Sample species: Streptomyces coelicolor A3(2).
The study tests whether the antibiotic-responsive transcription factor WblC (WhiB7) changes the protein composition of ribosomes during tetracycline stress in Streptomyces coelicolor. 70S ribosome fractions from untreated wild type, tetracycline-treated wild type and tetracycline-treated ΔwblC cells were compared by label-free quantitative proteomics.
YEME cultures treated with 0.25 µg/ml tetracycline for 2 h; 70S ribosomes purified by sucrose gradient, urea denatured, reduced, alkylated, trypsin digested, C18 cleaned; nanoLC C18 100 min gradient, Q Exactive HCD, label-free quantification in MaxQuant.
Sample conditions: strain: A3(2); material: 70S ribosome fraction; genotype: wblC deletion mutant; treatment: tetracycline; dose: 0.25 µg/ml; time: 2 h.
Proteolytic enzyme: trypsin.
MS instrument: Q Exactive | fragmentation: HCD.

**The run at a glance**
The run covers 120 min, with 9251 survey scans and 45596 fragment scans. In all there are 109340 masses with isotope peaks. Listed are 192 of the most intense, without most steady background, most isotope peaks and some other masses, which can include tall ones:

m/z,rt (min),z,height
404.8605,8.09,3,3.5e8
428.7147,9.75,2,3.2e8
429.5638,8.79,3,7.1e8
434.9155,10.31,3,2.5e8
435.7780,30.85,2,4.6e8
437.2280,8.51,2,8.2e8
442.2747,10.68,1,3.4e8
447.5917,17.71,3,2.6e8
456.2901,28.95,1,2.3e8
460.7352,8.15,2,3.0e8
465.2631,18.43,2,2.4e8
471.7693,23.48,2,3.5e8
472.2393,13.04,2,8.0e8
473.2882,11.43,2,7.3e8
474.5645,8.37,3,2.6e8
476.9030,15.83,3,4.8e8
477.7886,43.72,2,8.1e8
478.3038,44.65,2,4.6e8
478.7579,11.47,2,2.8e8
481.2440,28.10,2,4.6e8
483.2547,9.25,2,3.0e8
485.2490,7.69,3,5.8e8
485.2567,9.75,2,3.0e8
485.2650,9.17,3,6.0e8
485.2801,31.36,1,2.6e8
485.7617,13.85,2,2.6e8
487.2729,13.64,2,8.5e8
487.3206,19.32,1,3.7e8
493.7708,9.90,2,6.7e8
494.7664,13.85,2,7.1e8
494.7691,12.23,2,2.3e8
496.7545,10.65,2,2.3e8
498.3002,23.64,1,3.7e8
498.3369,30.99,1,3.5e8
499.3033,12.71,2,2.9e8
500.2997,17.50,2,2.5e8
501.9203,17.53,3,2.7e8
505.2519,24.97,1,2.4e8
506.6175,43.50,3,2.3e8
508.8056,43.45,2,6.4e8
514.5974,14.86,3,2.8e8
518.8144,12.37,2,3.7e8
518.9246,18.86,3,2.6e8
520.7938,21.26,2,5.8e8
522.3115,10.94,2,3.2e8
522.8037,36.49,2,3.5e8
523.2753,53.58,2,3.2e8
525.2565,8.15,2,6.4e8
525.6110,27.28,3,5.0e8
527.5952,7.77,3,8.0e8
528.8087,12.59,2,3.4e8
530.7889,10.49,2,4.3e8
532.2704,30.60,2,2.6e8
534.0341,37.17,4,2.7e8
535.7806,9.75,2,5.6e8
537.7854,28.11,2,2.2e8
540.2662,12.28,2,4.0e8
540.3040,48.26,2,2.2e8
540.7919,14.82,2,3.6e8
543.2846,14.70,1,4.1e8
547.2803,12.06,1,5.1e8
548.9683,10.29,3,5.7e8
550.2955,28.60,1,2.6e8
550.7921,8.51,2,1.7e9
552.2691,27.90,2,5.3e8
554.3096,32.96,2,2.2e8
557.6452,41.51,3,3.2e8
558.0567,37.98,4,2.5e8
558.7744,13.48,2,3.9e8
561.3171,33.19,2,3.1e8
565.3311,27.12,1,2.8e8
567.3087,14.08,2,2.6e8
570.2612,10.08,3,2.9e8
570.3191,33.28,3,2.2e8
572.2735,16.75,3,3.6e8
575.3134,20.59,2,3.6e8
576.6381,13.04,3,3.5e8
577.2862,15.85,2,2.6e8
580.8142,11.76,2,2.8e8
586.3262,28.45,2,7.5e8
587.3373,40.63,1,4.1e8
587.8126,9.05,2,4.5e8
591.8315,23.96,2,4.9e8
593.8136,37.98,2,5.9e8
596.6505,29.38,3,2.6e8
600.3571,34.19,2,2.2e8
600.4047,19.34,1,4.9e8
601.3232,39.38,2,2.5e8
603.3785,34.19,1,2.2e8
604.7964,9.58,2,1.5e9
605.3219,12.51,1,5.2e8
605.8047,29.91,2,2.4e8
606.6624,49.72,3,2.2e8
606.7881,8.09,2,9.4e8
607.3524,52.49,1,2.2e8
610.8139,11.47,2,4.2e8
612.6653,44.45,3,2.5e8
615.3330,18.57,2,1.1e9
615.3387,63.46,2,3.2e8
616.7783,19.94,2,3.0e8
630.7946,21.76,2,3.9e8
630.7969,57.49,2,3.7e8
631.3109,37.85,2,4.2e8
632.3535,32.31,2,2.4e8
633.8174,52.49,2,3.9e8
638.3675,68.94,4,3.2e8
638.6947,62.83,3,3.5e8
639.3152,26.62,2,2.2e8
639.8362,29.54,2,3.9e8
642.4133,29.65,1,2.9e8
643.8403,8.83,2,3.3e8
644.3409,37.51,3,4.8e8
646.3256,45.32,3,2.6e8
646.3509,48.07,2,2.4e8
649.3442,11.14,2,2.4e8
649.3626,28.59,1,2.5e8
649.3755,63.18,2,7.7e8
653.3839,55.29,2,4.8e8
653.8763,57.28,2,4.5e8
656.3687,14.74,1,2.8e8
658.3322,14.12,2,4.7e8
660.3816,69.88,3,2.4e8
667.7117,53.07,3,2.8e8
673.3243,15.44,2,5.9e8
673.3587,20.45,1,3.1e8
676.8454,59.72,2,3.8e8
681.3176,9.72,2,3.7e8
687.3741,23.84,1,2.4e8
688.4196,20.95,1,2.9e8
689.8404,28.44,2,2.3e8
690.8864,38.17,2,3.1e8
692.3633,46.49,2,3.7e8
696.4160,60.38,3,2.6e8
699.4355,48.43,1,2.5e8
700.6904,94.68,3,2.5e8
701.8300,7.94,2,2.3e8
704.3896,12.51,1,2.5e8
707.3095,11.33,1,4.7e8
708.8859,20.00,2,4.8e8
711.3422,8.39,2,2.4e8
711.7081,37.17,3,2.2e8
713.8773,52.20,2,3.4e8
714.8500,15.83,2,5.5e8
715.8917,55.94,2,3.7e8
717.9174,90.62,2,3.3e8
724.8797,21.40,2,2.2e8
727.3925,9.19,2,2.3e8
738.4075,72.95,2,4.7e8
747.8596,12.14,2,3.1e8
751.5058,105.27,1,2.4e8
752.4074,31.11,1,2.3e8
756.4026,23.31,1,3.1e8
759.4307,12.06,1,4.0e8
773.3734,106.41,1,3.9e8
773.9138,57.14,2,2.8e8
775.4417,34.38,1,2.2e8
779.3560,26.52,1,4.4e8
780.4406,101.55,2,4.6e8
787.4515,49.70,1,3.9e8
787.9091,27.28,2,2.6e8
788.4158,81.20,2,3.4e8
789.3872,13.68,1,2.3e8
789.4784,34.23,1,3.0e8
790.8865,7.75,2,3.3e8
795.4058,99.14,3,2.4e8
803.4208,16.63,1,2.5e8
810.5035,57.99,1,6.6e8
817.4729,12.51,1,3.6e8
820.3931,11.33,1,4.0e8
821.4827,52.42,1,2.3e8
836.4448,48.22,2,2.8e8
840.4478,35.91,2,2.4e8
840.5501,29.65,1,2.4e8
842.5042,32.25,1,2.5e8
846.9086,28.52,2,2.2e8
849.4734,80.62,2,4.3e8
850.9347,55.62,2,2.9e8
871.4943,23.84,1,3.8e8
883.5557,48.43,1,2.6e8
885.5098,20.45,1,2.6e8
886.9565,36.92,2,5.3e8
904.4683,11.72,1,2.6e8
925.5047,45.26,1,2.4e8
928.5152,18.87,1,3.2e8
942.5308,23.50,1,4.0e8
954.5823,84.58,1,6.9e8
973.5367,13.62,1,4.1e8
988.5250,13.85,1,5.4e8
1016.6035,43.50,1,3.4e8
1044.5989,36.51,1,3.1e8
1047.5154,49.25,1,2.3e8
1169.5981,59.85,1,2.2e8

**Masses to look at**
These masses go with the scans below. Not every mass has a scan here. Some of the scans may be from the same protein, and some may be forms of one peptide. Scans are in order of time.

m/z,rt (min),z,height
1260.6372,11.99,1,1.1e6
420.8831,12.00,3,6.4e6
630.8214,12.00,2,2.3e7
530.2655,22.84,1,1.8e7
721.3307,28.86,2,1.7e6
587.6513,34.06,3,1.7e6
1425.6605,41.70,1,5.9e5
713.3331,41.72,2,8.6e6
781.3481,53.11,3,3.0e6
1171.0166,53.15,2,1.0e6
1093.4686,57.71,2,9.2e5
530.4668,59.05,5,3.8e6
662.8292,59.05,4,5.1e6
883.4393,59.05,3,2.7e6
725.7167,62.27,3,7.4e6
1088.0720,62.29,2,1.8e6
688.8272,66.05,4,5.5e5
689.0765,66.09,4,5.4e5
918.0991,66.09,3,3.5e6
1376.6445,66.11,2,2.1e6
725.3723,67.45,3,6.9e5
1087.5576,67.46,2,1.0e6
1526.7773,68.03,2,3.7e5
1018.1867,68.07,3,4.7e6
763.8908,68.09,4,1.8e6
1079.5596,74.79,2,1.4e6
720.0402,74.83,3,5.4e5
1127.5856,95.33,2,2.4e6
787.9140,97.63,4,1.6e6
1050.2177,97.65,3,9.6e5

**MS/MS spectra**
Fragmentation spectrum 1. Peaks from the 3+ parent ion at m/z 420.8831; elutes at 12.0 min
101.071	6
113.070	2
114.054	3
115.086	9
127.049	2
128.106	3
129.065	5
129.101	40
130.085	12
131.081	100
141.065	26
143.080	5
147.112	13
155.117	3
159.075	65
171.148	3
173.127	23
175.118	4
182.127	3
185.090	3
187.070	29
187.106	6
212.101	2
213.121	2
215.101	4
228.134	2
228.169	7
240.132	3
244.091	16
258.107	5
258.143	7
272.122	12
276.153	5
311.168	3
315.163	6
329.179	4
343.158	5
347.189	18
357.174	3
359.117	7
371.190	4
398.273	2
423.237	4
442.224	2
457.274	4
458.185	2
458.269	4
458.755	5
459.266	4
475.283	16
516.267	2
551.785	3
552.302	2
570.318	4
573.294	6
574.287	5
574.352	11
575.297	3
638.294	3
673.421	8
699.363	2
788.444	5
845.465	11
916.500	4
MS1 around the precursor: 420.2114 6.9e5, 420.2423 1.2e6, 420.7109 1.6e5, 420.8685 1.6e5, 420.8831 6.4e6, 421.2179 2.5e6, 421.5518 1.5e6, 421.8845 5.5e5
Rank 1: SAADAGDVVKAEK (very strong)
Source protein: DNA-directed RNA polymerase subunit beta (rpoB, Q9L0L0)
Peaks accounted for:
101.071  int(AG-CO)
115.086  int(AA-CO)
129.065  int(AG)
129.101  y1-H2O
130.085  y1-NH3
131.081  a2
141.065  b2-H2O
143.080  int(AA)
147.112  y1
159.075  b2
187.070  int(AD)
187.106  int(DV-CO)
212.101  b3-H2O
215.101  int(DV)
228.169  int(VK)
244.091  int(DAG)
258.107  int(AAD)
258.143  y2-H2O
272.122  int(GDV)
276.153  y2
329.179  y3-H2O
343.158  int(AGDV)
347.189  y3
359.117  int(DAGD)
371.190  int(GDVV)
398.273  int(VVKA)
423.237  y8++
457.274  y4-H2O
458.755  y9++
475.283  y4
516.267  y10++
551.785  y11++
574.352  y5
673.421  y6
788.444  y7
845.465  y8
916.500  y9

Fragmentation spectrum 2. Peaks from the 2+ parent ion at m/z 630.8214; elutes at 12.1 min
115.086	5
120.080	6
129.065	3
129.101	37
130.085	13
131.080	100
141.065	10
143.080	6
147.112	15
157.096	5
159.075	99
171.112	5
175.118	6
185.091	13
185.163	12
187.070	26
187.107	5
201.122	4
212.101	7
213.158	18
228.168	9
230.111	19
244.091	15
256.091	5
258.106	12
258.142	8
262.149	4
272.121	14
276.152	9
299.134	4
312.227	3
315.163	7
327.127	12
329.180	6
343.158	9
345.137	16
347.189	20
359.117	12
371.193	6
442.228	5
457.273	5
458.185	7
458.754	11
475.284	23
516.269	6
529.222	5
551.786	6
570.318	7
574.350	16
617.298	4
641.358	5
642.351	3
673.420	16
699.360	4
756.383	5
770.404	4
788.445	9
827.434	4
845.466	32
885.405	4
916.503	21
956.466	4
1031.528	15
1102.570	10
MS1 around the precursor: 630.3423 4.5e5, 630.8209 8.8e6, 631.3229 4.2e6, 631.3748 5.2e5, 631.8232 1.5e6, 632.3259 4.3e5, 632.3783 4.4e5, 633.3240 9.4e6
The same neutral mass as scan 1, in a different charge state and at about the same time. The peaks in common include scan 1's y5, y6, y7, y8, y9, y9++, y10++ and y11++.
Rank 1: SAADAGDVVKAEK (very strong)
Source protein: DNA-directed RNA polymerase subunit beta (rpoB, Q9L0L0)
Peaks accounted for:
115.086  int(AA-CO)
129.065  int(AG)
129.101  y1-H2O
130.085  y1-NH3
131.080  a2
141.065  b2-H2O
143.080  int(AA)
147.112  y1
159.075  b2
187.070  int(AD)
212.101  b3-H2O
228.168  int(VK)
230.111  b3
244.091  int(DAG)
258.106  int(AAD)
258.142  y2-H2O
272.121  int(GDV)
276.152  y2
327.127  b4-H2O
329.180  y3-H2O
343.158  int(AGDV)
345.137  b4
347.189  y3
359.117  int(DAGD)
457.273  y4-H2O
458.754  y9++
475.284  y4
516.269  y10++
551.786  y11++
574.350  y5
673.420  y6
788.445  y7
845.466  y8
916.503  y9
1031.528  y10
1102.570  y11

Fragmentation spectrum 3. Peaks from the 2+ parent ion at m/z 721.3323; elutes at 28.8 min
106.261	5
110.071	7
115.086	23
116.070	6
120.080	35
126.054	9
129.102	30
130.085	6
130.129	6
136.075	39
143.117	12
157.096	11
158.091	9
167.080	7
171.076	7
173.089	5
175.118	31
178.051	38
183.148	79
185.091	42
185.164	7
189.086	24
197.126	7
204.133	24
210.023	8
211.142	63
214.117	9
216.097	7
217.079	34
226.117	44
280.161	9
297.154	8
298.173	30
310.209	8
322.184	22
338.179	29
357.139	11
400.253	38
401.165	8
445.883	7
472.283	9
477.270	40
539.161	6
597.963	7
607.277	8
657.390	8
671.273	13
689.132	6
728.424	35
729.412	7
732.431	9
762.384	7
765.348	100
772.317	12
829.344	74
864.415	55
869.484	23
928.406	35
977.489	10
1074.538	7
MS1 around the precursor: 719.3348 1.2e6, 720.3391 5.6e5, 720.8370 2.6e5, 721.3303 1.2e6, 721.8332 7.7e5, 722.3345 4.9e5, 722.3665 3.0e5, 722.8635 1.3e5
Rank 1: SESPLVGTGM(ox)EYR (very strong)
Source protein: DNA-directed RNA polymerase subunit beta (rpoB, Q9L0L0)
Peaks accounted for:
136.075  Imm-Y
158.091  y1-NH3
175.118  y1
189.086  a2
216.097  int(GTG)
217.079  b2
280.161  int(SPL-H2O)
298.173  int(SPL)
310.209  int(PLV)
338.179  y2
401.165  b4
607.277  y5-CH4SO
671.273  y5
765.348  y7-CH4SO
772.317  y6
829.344  y7
864.415  y8-CH4SO
928.406  y8
977.489  y9-CH4SO

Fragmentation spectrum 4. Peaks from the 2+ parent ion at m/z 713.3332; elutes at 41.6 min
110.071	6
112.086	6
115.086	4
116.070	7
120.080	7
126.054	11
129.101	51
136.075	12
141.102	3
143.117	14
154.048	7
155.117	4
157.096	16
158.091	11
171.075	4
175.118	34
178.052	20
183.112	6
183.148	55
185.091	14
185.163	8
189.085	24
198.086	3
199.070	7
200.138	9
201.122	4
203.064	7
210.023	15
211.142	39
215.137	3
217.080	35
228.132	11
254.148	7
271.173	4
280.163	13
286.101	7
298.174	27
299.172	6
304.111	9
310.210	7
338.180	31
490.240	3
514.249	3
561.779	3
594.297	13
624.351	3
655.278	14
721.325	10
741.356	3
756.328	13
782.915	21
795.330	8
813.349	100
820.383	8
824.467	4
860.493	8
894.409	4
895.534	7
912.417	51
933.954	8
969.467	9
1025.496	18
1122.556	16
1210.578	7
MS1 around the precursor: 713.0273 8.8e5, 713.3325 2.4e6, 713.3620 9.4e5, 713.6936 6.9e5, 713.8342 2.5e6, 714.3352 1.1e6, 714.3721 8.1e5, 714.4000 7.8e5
Compared with scan 3, the neutral mass is about 16.00 Da lighter. Shared peaks include that scan's b2, y1 and y2. Moved by the same mass: scan 3's y5 to 655.278, y6 to 756.328, y7 to 813.349, y8 to 912.417.
Rank 1: SESPLVGTGMEYR (very strong)
Source protein: DNA-directed RNA polymerase subunit beta (rpoB, Q9L0L0)
Peaks accounted for:
112.086  Imm-R-NH3
129.101  int(VG-CO)
136.075  Imm-Y
157.096  int(VG)
158.091  y1-NH3
175.118  y1
183.148  int(PL-CO)
185.091  int(SP)
189.085  a2
199.070  b2-H2O
211.142  int(PL)
217.080  b2
280.163  int(SPL-H2O)
286.101  b3-H2O
298.174  int(SPL)
304.111  b3
310.210  int(PLV)
338.180  y2
514.249  b5
561.779  y10++
655.278  y5
756.328  y6
795.330  y7-H2O
813.349  y7
894.409  y8-H2O
912.417  y8
1025.496  y9
1122.556  y10

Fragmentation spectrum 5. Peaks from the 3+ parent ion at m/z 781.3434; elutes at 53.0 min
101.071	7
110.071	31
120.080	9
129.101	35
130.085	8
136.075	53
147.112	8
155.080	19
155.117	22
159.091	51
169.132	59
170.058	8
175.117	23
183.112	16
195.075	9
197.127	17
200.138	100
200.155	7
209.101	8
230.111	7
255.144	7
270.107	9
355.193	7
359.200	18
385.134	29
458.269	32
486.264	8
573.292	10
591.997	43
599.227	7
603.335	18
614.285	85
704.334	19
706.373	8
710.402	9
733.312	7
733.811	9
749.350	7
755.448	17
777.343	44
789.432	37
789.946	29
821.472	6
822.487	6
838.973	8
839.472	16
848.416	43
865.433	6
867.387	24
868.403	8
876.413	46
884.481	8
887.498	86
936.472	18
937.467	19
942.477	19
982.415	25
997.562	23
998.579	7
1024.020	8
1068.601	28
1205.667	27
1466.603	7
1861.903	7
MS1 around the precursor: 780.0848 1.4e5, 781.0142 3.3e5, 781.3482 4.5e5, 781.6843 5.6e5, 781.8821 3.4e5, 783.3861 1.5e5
Rank 1: RGGEVDYVPGDDVDYMDVSPR via the M+1 peak (strong)
Source protein: DNA-directed RNA polymerase subunit beta (rpoB, Q9L0L0)
Peaks accounted for:
136.075  Imm-Y
175.117  y1
255.144  y2-NH3
270.107  int(PGD)
359.200  y3
385.134  int(PGDD)
458.269  y4
573.292  y5
599.227  int(PGDDVD)
614.285  b6
704.334  y6
733.312  y13++
733.811  y13++ isotope
749.350  a7
777.343  b7
848.416  a8
867.387  y7
876.413  b8
982.415  y8

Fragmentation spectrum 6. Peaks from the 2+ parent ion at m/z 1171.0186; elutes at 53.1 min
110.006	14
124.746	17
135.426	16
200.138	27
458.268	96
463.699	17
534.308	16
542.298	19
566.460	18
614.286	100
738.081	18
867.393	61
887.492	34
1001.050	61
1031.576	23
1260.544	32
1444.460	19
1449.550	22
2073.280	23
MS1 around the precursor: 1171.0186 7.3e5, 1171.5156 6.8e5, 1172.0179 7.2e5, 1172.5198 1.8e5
Rank 1: RGGEVDYVPGDDVDYMDVSPR (weak)
Source protein: DNA-directed RNA polymerase subunit beta (rpoB, Q9L0L0), if the peptide is right
Peaks accounted for:
458.268  y4
614.286  b6
867.393  y7
1260.544  b12

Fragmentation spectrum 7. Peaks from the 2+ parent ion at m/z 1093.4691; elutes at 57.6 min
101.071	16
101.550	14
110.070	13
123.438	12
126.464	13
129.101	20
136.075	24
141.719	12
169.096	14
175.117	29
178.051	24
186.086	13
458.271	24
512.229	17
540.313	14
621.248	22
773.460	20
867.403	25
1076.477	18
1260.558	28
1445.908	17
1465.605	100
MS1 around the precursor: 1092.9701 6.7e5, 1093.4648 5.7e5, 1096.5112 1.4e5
Rank 1: GGEVDYVPGDDVDYMDVSPR via the M+1 peak (strong)
Source protein: DNA-directed RNA polymerase subunit beta (rpoB, Q9L0L0)
Peaks accounted for:
136.075  Imm-Y
175.117  y1
458.271  y4
621.248  b6
867.403  y7
1465.605  y13

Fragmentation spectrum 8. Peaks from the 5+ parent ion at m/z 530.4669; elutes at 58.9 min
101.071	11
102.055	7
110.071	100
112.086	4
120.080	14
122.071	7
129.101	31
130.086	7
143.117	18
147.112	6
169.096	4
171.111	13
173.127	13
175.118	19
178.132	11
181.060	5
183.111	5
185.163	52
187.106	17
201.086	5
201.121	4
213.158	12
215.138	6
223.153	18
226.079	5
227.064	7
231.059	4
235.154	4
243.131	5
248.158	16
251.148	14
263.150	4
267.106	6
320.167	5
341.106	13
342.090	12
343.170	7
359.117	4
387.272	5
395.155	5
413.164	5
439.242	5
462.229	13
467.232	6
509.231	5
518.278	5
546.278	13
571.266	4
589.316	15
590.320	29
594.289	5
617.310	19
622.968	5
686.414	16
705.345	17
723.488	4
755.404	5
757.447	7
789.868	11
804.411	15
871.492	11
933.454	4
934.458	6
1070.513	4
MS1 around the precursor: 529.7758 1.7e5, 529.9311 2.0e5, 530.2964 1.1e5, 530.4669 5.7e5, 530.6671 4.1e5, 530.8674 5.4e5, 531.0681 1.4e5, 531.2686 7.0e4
Rank 1: LVQDDVLSSIHIEEHEVDARDTK (strong)
Source protein: DNA-directed RNA polymerase subunit beta (rpoB, Q9L0L0)
Peaks accounted for:
101.071  Imm-Q
102.055  Imm-E
110.071  Imm-H
112.086  Imm-R-NH3
129.101  y1-H2O
130.086  y1-NH3
147.112  y1
185.163  a2
213.158  b2
248.158  y2
343.170  int(DAR)
359.117  int(QDD)
467.232  y8++
509.231  int(HIEE)
571.266  b5
590.320  y5
705.345  y6
789.868  y13++
804.411  y7
933.454  y8
1070.513  y9

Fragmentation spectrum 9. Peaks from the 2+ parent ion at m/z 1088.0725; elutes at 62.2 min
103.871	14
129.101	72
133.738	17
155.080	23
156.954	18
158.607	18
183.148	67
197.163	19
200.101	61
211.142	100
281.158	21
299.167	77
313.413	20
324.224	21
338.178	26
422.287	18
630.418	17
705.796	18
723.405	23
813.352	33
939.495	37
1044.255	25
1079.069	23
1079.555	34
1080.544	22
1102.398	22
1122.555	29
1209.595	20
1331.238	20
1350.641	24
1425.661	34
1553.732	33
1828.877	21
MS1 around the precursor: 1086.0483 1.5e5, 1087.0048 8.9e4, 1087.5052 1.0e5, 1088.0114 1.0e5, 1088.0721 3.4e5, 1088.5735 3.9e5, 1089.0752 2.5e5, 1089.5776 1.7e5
Compared with scan 4, this peptide measures about 749.48 Da heavier. Shared peaks include scan 4's y2, y7 and y10.
Rank 1: QAVPLIKSESPLVGTGMEYR (strong)
Source protein: DNA-directed RNA polymerase subunit beta (rpoB, Q9L0L0)
Peaks accounted for:
200.101  b2
281.158  b3-H2O
299.167  b3
324.224  int(PLI)
338.178  y2
813.352  y7
1079.069  p-H2O++
1079.555  p-NH3++
1122.555  y10
1209.595  y11
1425.661  y13
1553.732  y14

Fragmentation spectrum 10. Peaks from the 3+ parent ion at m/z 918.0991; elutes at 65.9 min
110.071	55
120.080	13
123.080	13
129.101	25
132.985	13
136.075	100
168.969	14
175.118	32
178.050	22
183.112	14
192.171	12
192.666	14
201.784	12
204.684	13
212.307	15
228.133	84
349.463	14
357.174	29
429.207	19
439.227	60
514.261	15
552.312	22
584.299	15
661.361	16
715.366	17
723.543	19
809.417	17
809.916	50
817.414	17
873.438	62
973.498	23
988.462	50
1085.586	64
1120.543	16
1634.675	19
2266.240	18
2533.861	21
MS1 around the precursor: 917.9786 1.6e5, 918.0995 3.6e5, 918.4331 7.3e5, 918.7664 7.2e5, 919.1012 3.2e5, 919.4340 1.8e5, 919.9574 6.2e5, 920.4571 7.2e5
Rank 1: AGVVQEVSADYITTTNDDGTYITYR (strong)
Source protein: DNA-directed RNA polymerase subunit beta (rpoB, Q9L0L0)
Peaks accounted for:
136.075  Imm-Y
175.118  y1
228.133  b3
357.174  int(VQE)
439.227  y3
552.312  y4
584.299  b6
715.366  y5
873.438  y7
988.462  y8

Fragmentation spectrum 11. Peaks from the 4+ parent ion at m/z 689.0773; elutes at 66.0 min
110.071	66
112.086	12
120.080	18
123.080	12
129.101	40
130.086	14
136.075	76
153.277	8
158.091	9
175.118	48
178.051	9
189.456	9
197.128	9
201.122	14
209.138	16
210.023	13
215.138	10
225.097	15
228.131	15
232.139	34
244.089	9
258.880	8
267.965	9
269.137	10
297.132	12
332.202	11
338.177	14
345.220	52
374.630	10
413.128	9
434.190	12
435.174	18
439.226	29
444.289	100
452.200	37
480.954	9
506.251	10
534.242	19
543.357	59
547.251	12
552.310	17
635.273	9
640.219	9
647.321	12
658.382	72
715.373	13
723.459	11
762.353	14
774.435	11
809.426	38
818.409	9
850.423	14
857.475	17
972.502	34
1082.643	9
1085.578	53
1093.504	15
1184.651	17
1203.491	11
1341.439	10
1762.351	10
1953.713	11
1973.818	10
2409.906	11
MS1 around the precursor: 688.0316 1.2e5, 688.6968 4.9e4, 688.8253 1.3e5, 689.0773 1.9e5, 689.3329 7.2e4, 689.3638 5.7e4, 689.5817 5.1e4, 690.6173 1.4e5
Rank 1: AGVVQEVSADYITTTNDDGTYITYR via the M+1 peak (strong)
Source protein: DNA-directed RNA polymerase subunit beta (rpoB, Q9L0L0)
Peaks accounted for:
112.086  Imm-R-NH3
136.075  Imm-Y
158.091  y1-NH3
175.118  y1
228.131  b3
338.177  y2
439.226  y3
552.310  y4
715.373  y5

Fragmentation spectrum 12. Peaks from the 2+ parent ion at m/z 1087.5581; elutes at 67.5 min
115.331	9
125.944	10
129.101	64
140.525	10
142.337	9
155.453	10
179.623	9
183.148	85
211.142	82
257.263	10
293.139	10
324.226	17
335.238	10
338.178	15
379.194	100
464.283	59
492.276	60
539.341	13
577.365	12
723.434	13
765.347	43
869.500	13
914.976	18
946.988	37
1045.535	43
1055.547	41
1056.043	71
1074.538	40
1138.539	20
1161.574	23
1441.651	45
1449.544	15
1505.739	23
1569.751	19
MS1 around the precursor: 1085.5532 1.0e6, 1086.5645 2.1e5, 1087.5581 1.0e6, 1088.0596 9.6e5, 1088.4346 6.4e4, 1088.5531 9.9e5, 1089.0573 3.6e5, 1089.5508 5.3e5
Rank 1: (pyro)-QAVPLIKSESPLVGTGM(ox)EYR (strong)
Source protein: DNA-directed RNA polymerase subunit beta (rpoB, Q9L0L0)
Peaks accounted for:
324.226  int(PLI)
338.178  y2
379.194  b4
464.283  a5
492.276  b5
765.347  y7-CH4SO
946.988  y17++
1055.547  p-CH4SO++
1056.043  p-CH4SO++ isotope
1138.539  y10
1161.574  y11-CH4SO
1441.651  y13
1505.739  y14-CH4SO
1569.751  y14

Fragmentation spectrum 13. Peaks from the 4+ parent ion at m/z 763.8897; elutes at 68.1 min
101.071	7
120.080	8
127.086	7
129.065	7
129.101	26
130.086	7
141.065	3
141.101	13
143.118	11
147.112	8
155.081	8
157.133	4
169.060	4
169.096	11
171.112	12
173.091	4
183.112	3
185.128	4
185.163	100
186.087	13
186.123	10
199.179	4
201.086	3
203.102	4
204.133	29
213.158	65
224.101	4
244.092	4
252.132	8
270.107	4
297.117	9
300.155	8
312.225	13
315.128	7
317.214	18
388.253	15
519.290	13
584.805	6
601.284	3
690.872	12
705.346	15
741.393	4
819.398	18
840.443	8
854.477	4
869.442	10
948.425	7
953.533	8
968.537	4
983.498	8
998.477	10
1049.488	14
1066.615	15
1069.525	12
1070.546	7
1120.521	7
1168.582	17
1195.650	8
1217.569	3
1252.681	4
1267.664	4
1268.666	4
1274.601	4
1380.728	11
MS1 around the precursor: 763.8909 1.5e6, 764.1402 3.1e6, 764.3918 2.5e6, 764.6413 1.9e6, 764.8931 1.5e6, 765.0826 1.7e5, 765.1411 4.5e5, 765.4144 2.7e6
Rank 1: VIVAEGDRIIEGQVLADGPATENGEMALGK (very strong)
Source protein: DNA-directed RNA polymerase subunit beta (rpoB, Q9L0L0)
Peaks accounted for:
101.071  Imm-Q
127.086  int(GP-CO)
129.101  y1-H2O
130.086  y1-NH3
141.101  int(PA-CO)
143.118  int(VA-CO)
147.112  y1
155.081  int(GP)
157.133  int(LA-CO)
169.096  int(PA)
171.112  int(VA)
173.091  int(AT)
185.128  int(LA)
185.163  a2
186.087  int(GQ)
186.123  y2-H2O
201.086  int(AE)
204.133  y2
213.158  b2
244.092  int(EN)
270.107  int(DGP)
297.117  int(EGQ-H2O)
300.155  int(VAE)
312.225  b3
315.128  int(EGQ)
317.214  y3
388.253  y4
519.290  y5
690.872  b13++
705.346  y7
819.398  y8
840.443  b8
948.425  y9
953.533  b9
1049.488  y10
1066.615  b10
1120.521  y11
1195.650  b11
1217.569  y12
1252.681  b12
1274.601  y13
1380.728  b13

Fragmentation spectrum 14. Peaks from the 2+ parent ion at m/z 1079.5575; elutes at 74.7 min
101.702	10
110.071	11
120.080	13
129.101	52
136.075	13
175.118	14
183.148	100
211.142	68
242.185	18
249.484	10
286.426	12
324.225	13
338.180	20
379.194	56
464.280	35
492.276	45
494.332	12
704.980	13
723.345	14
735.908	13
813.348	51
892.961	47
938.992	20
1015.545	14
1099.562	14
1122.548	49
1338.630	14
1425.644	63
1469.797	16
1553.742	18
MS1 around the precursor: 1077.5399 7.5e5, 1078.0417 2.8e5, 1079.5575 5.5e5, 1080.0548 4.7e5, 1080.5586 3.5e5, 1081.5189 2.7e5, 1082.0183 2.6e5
Compared with scan 12, this peptide measures about 16.00 Da lighter. Shared peaks include that scan's b4, b5 and y2. Shifted by that mass, divided by the ion's charge: scan 12's y10 to 1122.548, y13 to 1425.644, y14 to 1553.742, y17++ to 938.992.
Rank 1: (pyro)-QAVPLIKSESPLVGTGMEYR (very strong)
Source protein: DNA-directed RNA polymerase subunit beta (rpoB, Q9L0L0)
Peaks accounted for:
136.075  Imm-Y
175.118  y1
183.148  int(PL-CO)
211.142  int(PL)
242.185  int(IK)
324.225  int(PLI)
338.180  y2
379.194  b4
464.280  a5
492.276  b5
813.348  y7
938.992  y17++
1015.545  y19-NH3++
1122.548  y10
1338.630  y12
1425.644  y13
1553.742  y14

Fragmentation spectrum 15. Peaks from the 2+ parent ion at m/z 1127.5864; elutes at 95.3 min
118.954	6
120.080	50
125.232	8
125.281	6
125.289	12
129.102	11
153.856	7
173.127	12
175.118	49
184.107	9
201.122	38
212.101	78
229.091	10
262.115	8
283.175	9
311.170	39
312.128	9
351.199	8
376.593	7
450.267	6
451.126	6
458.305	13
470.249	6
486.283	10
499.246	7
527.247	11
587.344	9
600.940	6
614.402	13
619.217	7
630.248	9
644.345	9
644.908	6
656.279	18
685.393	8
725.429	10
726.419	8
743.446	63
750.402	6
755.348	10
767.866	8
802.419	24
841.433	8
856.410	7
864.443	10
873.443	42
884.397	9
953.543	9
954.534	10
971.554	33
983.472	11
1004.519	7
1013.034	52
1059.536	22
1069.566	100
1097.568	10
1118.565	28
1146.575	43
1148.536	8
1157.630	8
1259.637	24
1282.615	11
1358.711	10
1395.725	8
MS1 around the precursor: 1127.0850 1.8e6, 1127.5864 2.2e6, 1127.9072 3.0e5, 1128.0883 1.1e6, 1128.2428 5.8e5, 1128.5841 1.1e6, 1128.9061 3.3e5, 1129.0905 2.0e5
Rank 1: DIPNVSEEVLADLDERGIIR via the M+1 peak (very strong)
Source protein: DNA-directed RNA polymerase subunit beta (rpoB, Q9L0L0)
Peaks accounted for:
175.118  y1
184.107  int(PN-CO)
201.122  a2
212.101  int(PN)
311.170  int(PNV)
458.305  y4
527.247  int(PNVSE)
614.402  y5
685.393  y12++
725.429  y6-H2O
726.419  y6-NH3
743.446  y6
755.348  b7
841.433  y7-NH3
884.397  b8
953.543  y8-H2O
954.534  y8-NH3
971.554  y8
983.472  b9
1004.519  y18-NH3++
1013.034  y18++
1069.566  y19++
1118.565  p-NH3++
1157.630  y10
1282.615  b12
1395.725  b13

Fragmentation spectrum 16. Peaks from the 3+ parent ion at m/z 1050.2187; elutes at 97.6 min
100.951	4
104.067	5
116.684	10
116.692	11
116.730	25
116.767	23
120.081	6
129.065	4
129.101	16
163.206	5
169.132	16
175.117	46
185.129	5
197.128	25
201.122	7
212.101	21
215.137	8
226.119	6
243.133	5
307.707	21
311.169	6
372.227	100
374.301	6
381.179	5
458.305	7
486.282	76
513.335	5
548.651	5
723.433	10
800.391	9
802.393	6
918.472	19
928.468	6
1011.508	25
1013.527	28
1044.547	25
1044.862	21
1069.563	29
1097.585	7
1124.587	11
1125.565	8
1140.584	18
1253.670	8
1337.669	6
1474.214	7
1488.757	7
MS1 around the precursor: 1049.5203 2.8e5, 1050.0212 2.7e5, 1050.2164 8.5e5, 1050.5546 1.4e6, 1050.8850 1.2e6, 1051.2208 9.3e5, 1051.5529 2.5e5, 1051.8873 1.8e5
Rank 1: LGPEEITRDIPNVSEEVLADLDERGIIR (strong)
Source protein: DNA-directed RNA polymerase subunit beta (rpoB, Q9L0L0)
Peaks accounted for:
175.117  y1
185.129  int(LA)
197.128  int(IT-H2O)
212.101  int(PN)
215.137  int(IT)
243.133  int(EI)
307.707  y5++
311.169  int(PNV)
372.227  y6++
458.305  y4
486.282  y8++
1011.508  b9
1044.547  p-NH3+++
1069.563  y19++
1124.587  b10
1140.584  y10-NH3
1253.670  y11-NH3

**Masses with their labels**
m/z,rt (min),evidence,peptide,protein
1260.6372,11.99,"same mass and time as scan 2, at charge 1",SAADAGDVVKAEK,rpoB
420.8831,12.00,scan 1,SAADAGDVVKAEK,rpoB
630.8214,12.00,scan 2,SAADAGDVVKAEK,rpoB
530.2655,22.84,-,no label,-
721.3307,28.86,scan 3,SESPLVGTGM(ox)EYR,rpoB
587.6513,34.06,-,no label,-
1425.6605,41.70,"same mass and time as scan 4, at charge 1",SESPLVGTGMEYR,rpoB
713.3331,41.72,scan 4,SESPLVGTGMEYR,rpoB
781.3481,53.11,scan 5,RGGEVDYVPGDDVDYMDVSPR via the M+1 peak,rpoB
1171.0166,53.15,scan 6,RGGEVDYVPGDDVDYMDVSPR (uncertain),"rpoB, if the peptide is right"
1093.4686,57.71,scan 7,GGEVDYVPGDDVDYMDVSPR via the M+1 peak,rpoB
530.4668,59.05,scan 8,LVQDDVLSSIHIEEHEVDARDTK,rpoB
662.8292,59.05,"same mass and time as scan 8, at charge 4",LVQDDVLSSIHIEEHEVDARDTK,rpoB
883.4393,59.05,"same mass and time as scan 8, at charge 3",LVQDDVLSSIHIEEHEVDARDTK,rpoB
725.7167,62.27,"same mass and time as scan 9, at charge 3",QAVPLIKSESPLVGTGMEYR,rpoB
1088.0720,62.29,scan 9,QAVPLIKSESPLVGTGMEYR,rpoB
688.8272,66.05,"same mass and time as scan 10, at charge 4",AGVVQEVSADYITTTNDDGTYITYR,rpoB
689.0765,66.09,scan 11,AGVVQEVSADYITTTNDDGTYITYR via the M+1 peak,rpoB
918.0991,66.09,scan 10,AGVVQEVSADYITTTNDDGTYITYR,rpoB
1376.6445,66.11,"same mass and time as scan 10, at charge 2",AGVVQEVSADYITTTNDDGTYITYR,rpoB
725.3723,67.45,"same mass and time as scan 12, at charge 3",(pyro)-QAVPLIKSESPLVGTGM(ox)EYR,rpoB
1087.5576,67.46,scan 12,(pyro)-QAVPLIKSESPLVGTGM(ox)EYR,rpoB
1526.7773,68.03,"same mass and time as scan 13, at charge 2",VIVAEGDRIIEGQVLADGPATENGEMALGK,rpoB
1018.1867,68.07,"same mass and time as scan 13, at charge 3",VIVAEGDRIIEGQVLADGPATENGEMALGK,rpoB
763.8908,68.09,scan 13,VIVAEGDRIIEGQVLADGPATENGEMALGK,rpoB
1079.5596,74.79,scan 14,(pyro)-QAVPLIKSESPLVGTGMEYR,rpoB
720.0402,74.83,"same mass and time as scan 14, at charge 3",(pyro)-QAVPLIKSESPLVGTGMEYR,rpoB
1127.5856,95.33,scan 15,DIPNVSEEVLADLDERGIIR via the M+1 peak,rpoB
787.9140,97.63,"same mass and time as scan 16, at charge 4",LGPEEITRDIPNVSEEVLADLDERGIIR,rpoB
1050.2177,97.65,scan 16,LGPEEITRDIPNVSEEVLADLDERGIIR,rpoB

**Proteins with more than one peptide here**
- Scans 1, 2, 3, 4, 5, 7, 8, 9, 10, 11, 12, 13, 14, 15 and 16: 10 peptides of DNA-directed RNA polymerase subunit beta (rpoB, Q9L0L0). These scans cover residues 550-570, 600-657, 674-703 and 727-777 of its 1161 residues. Scan 6 may belong here too.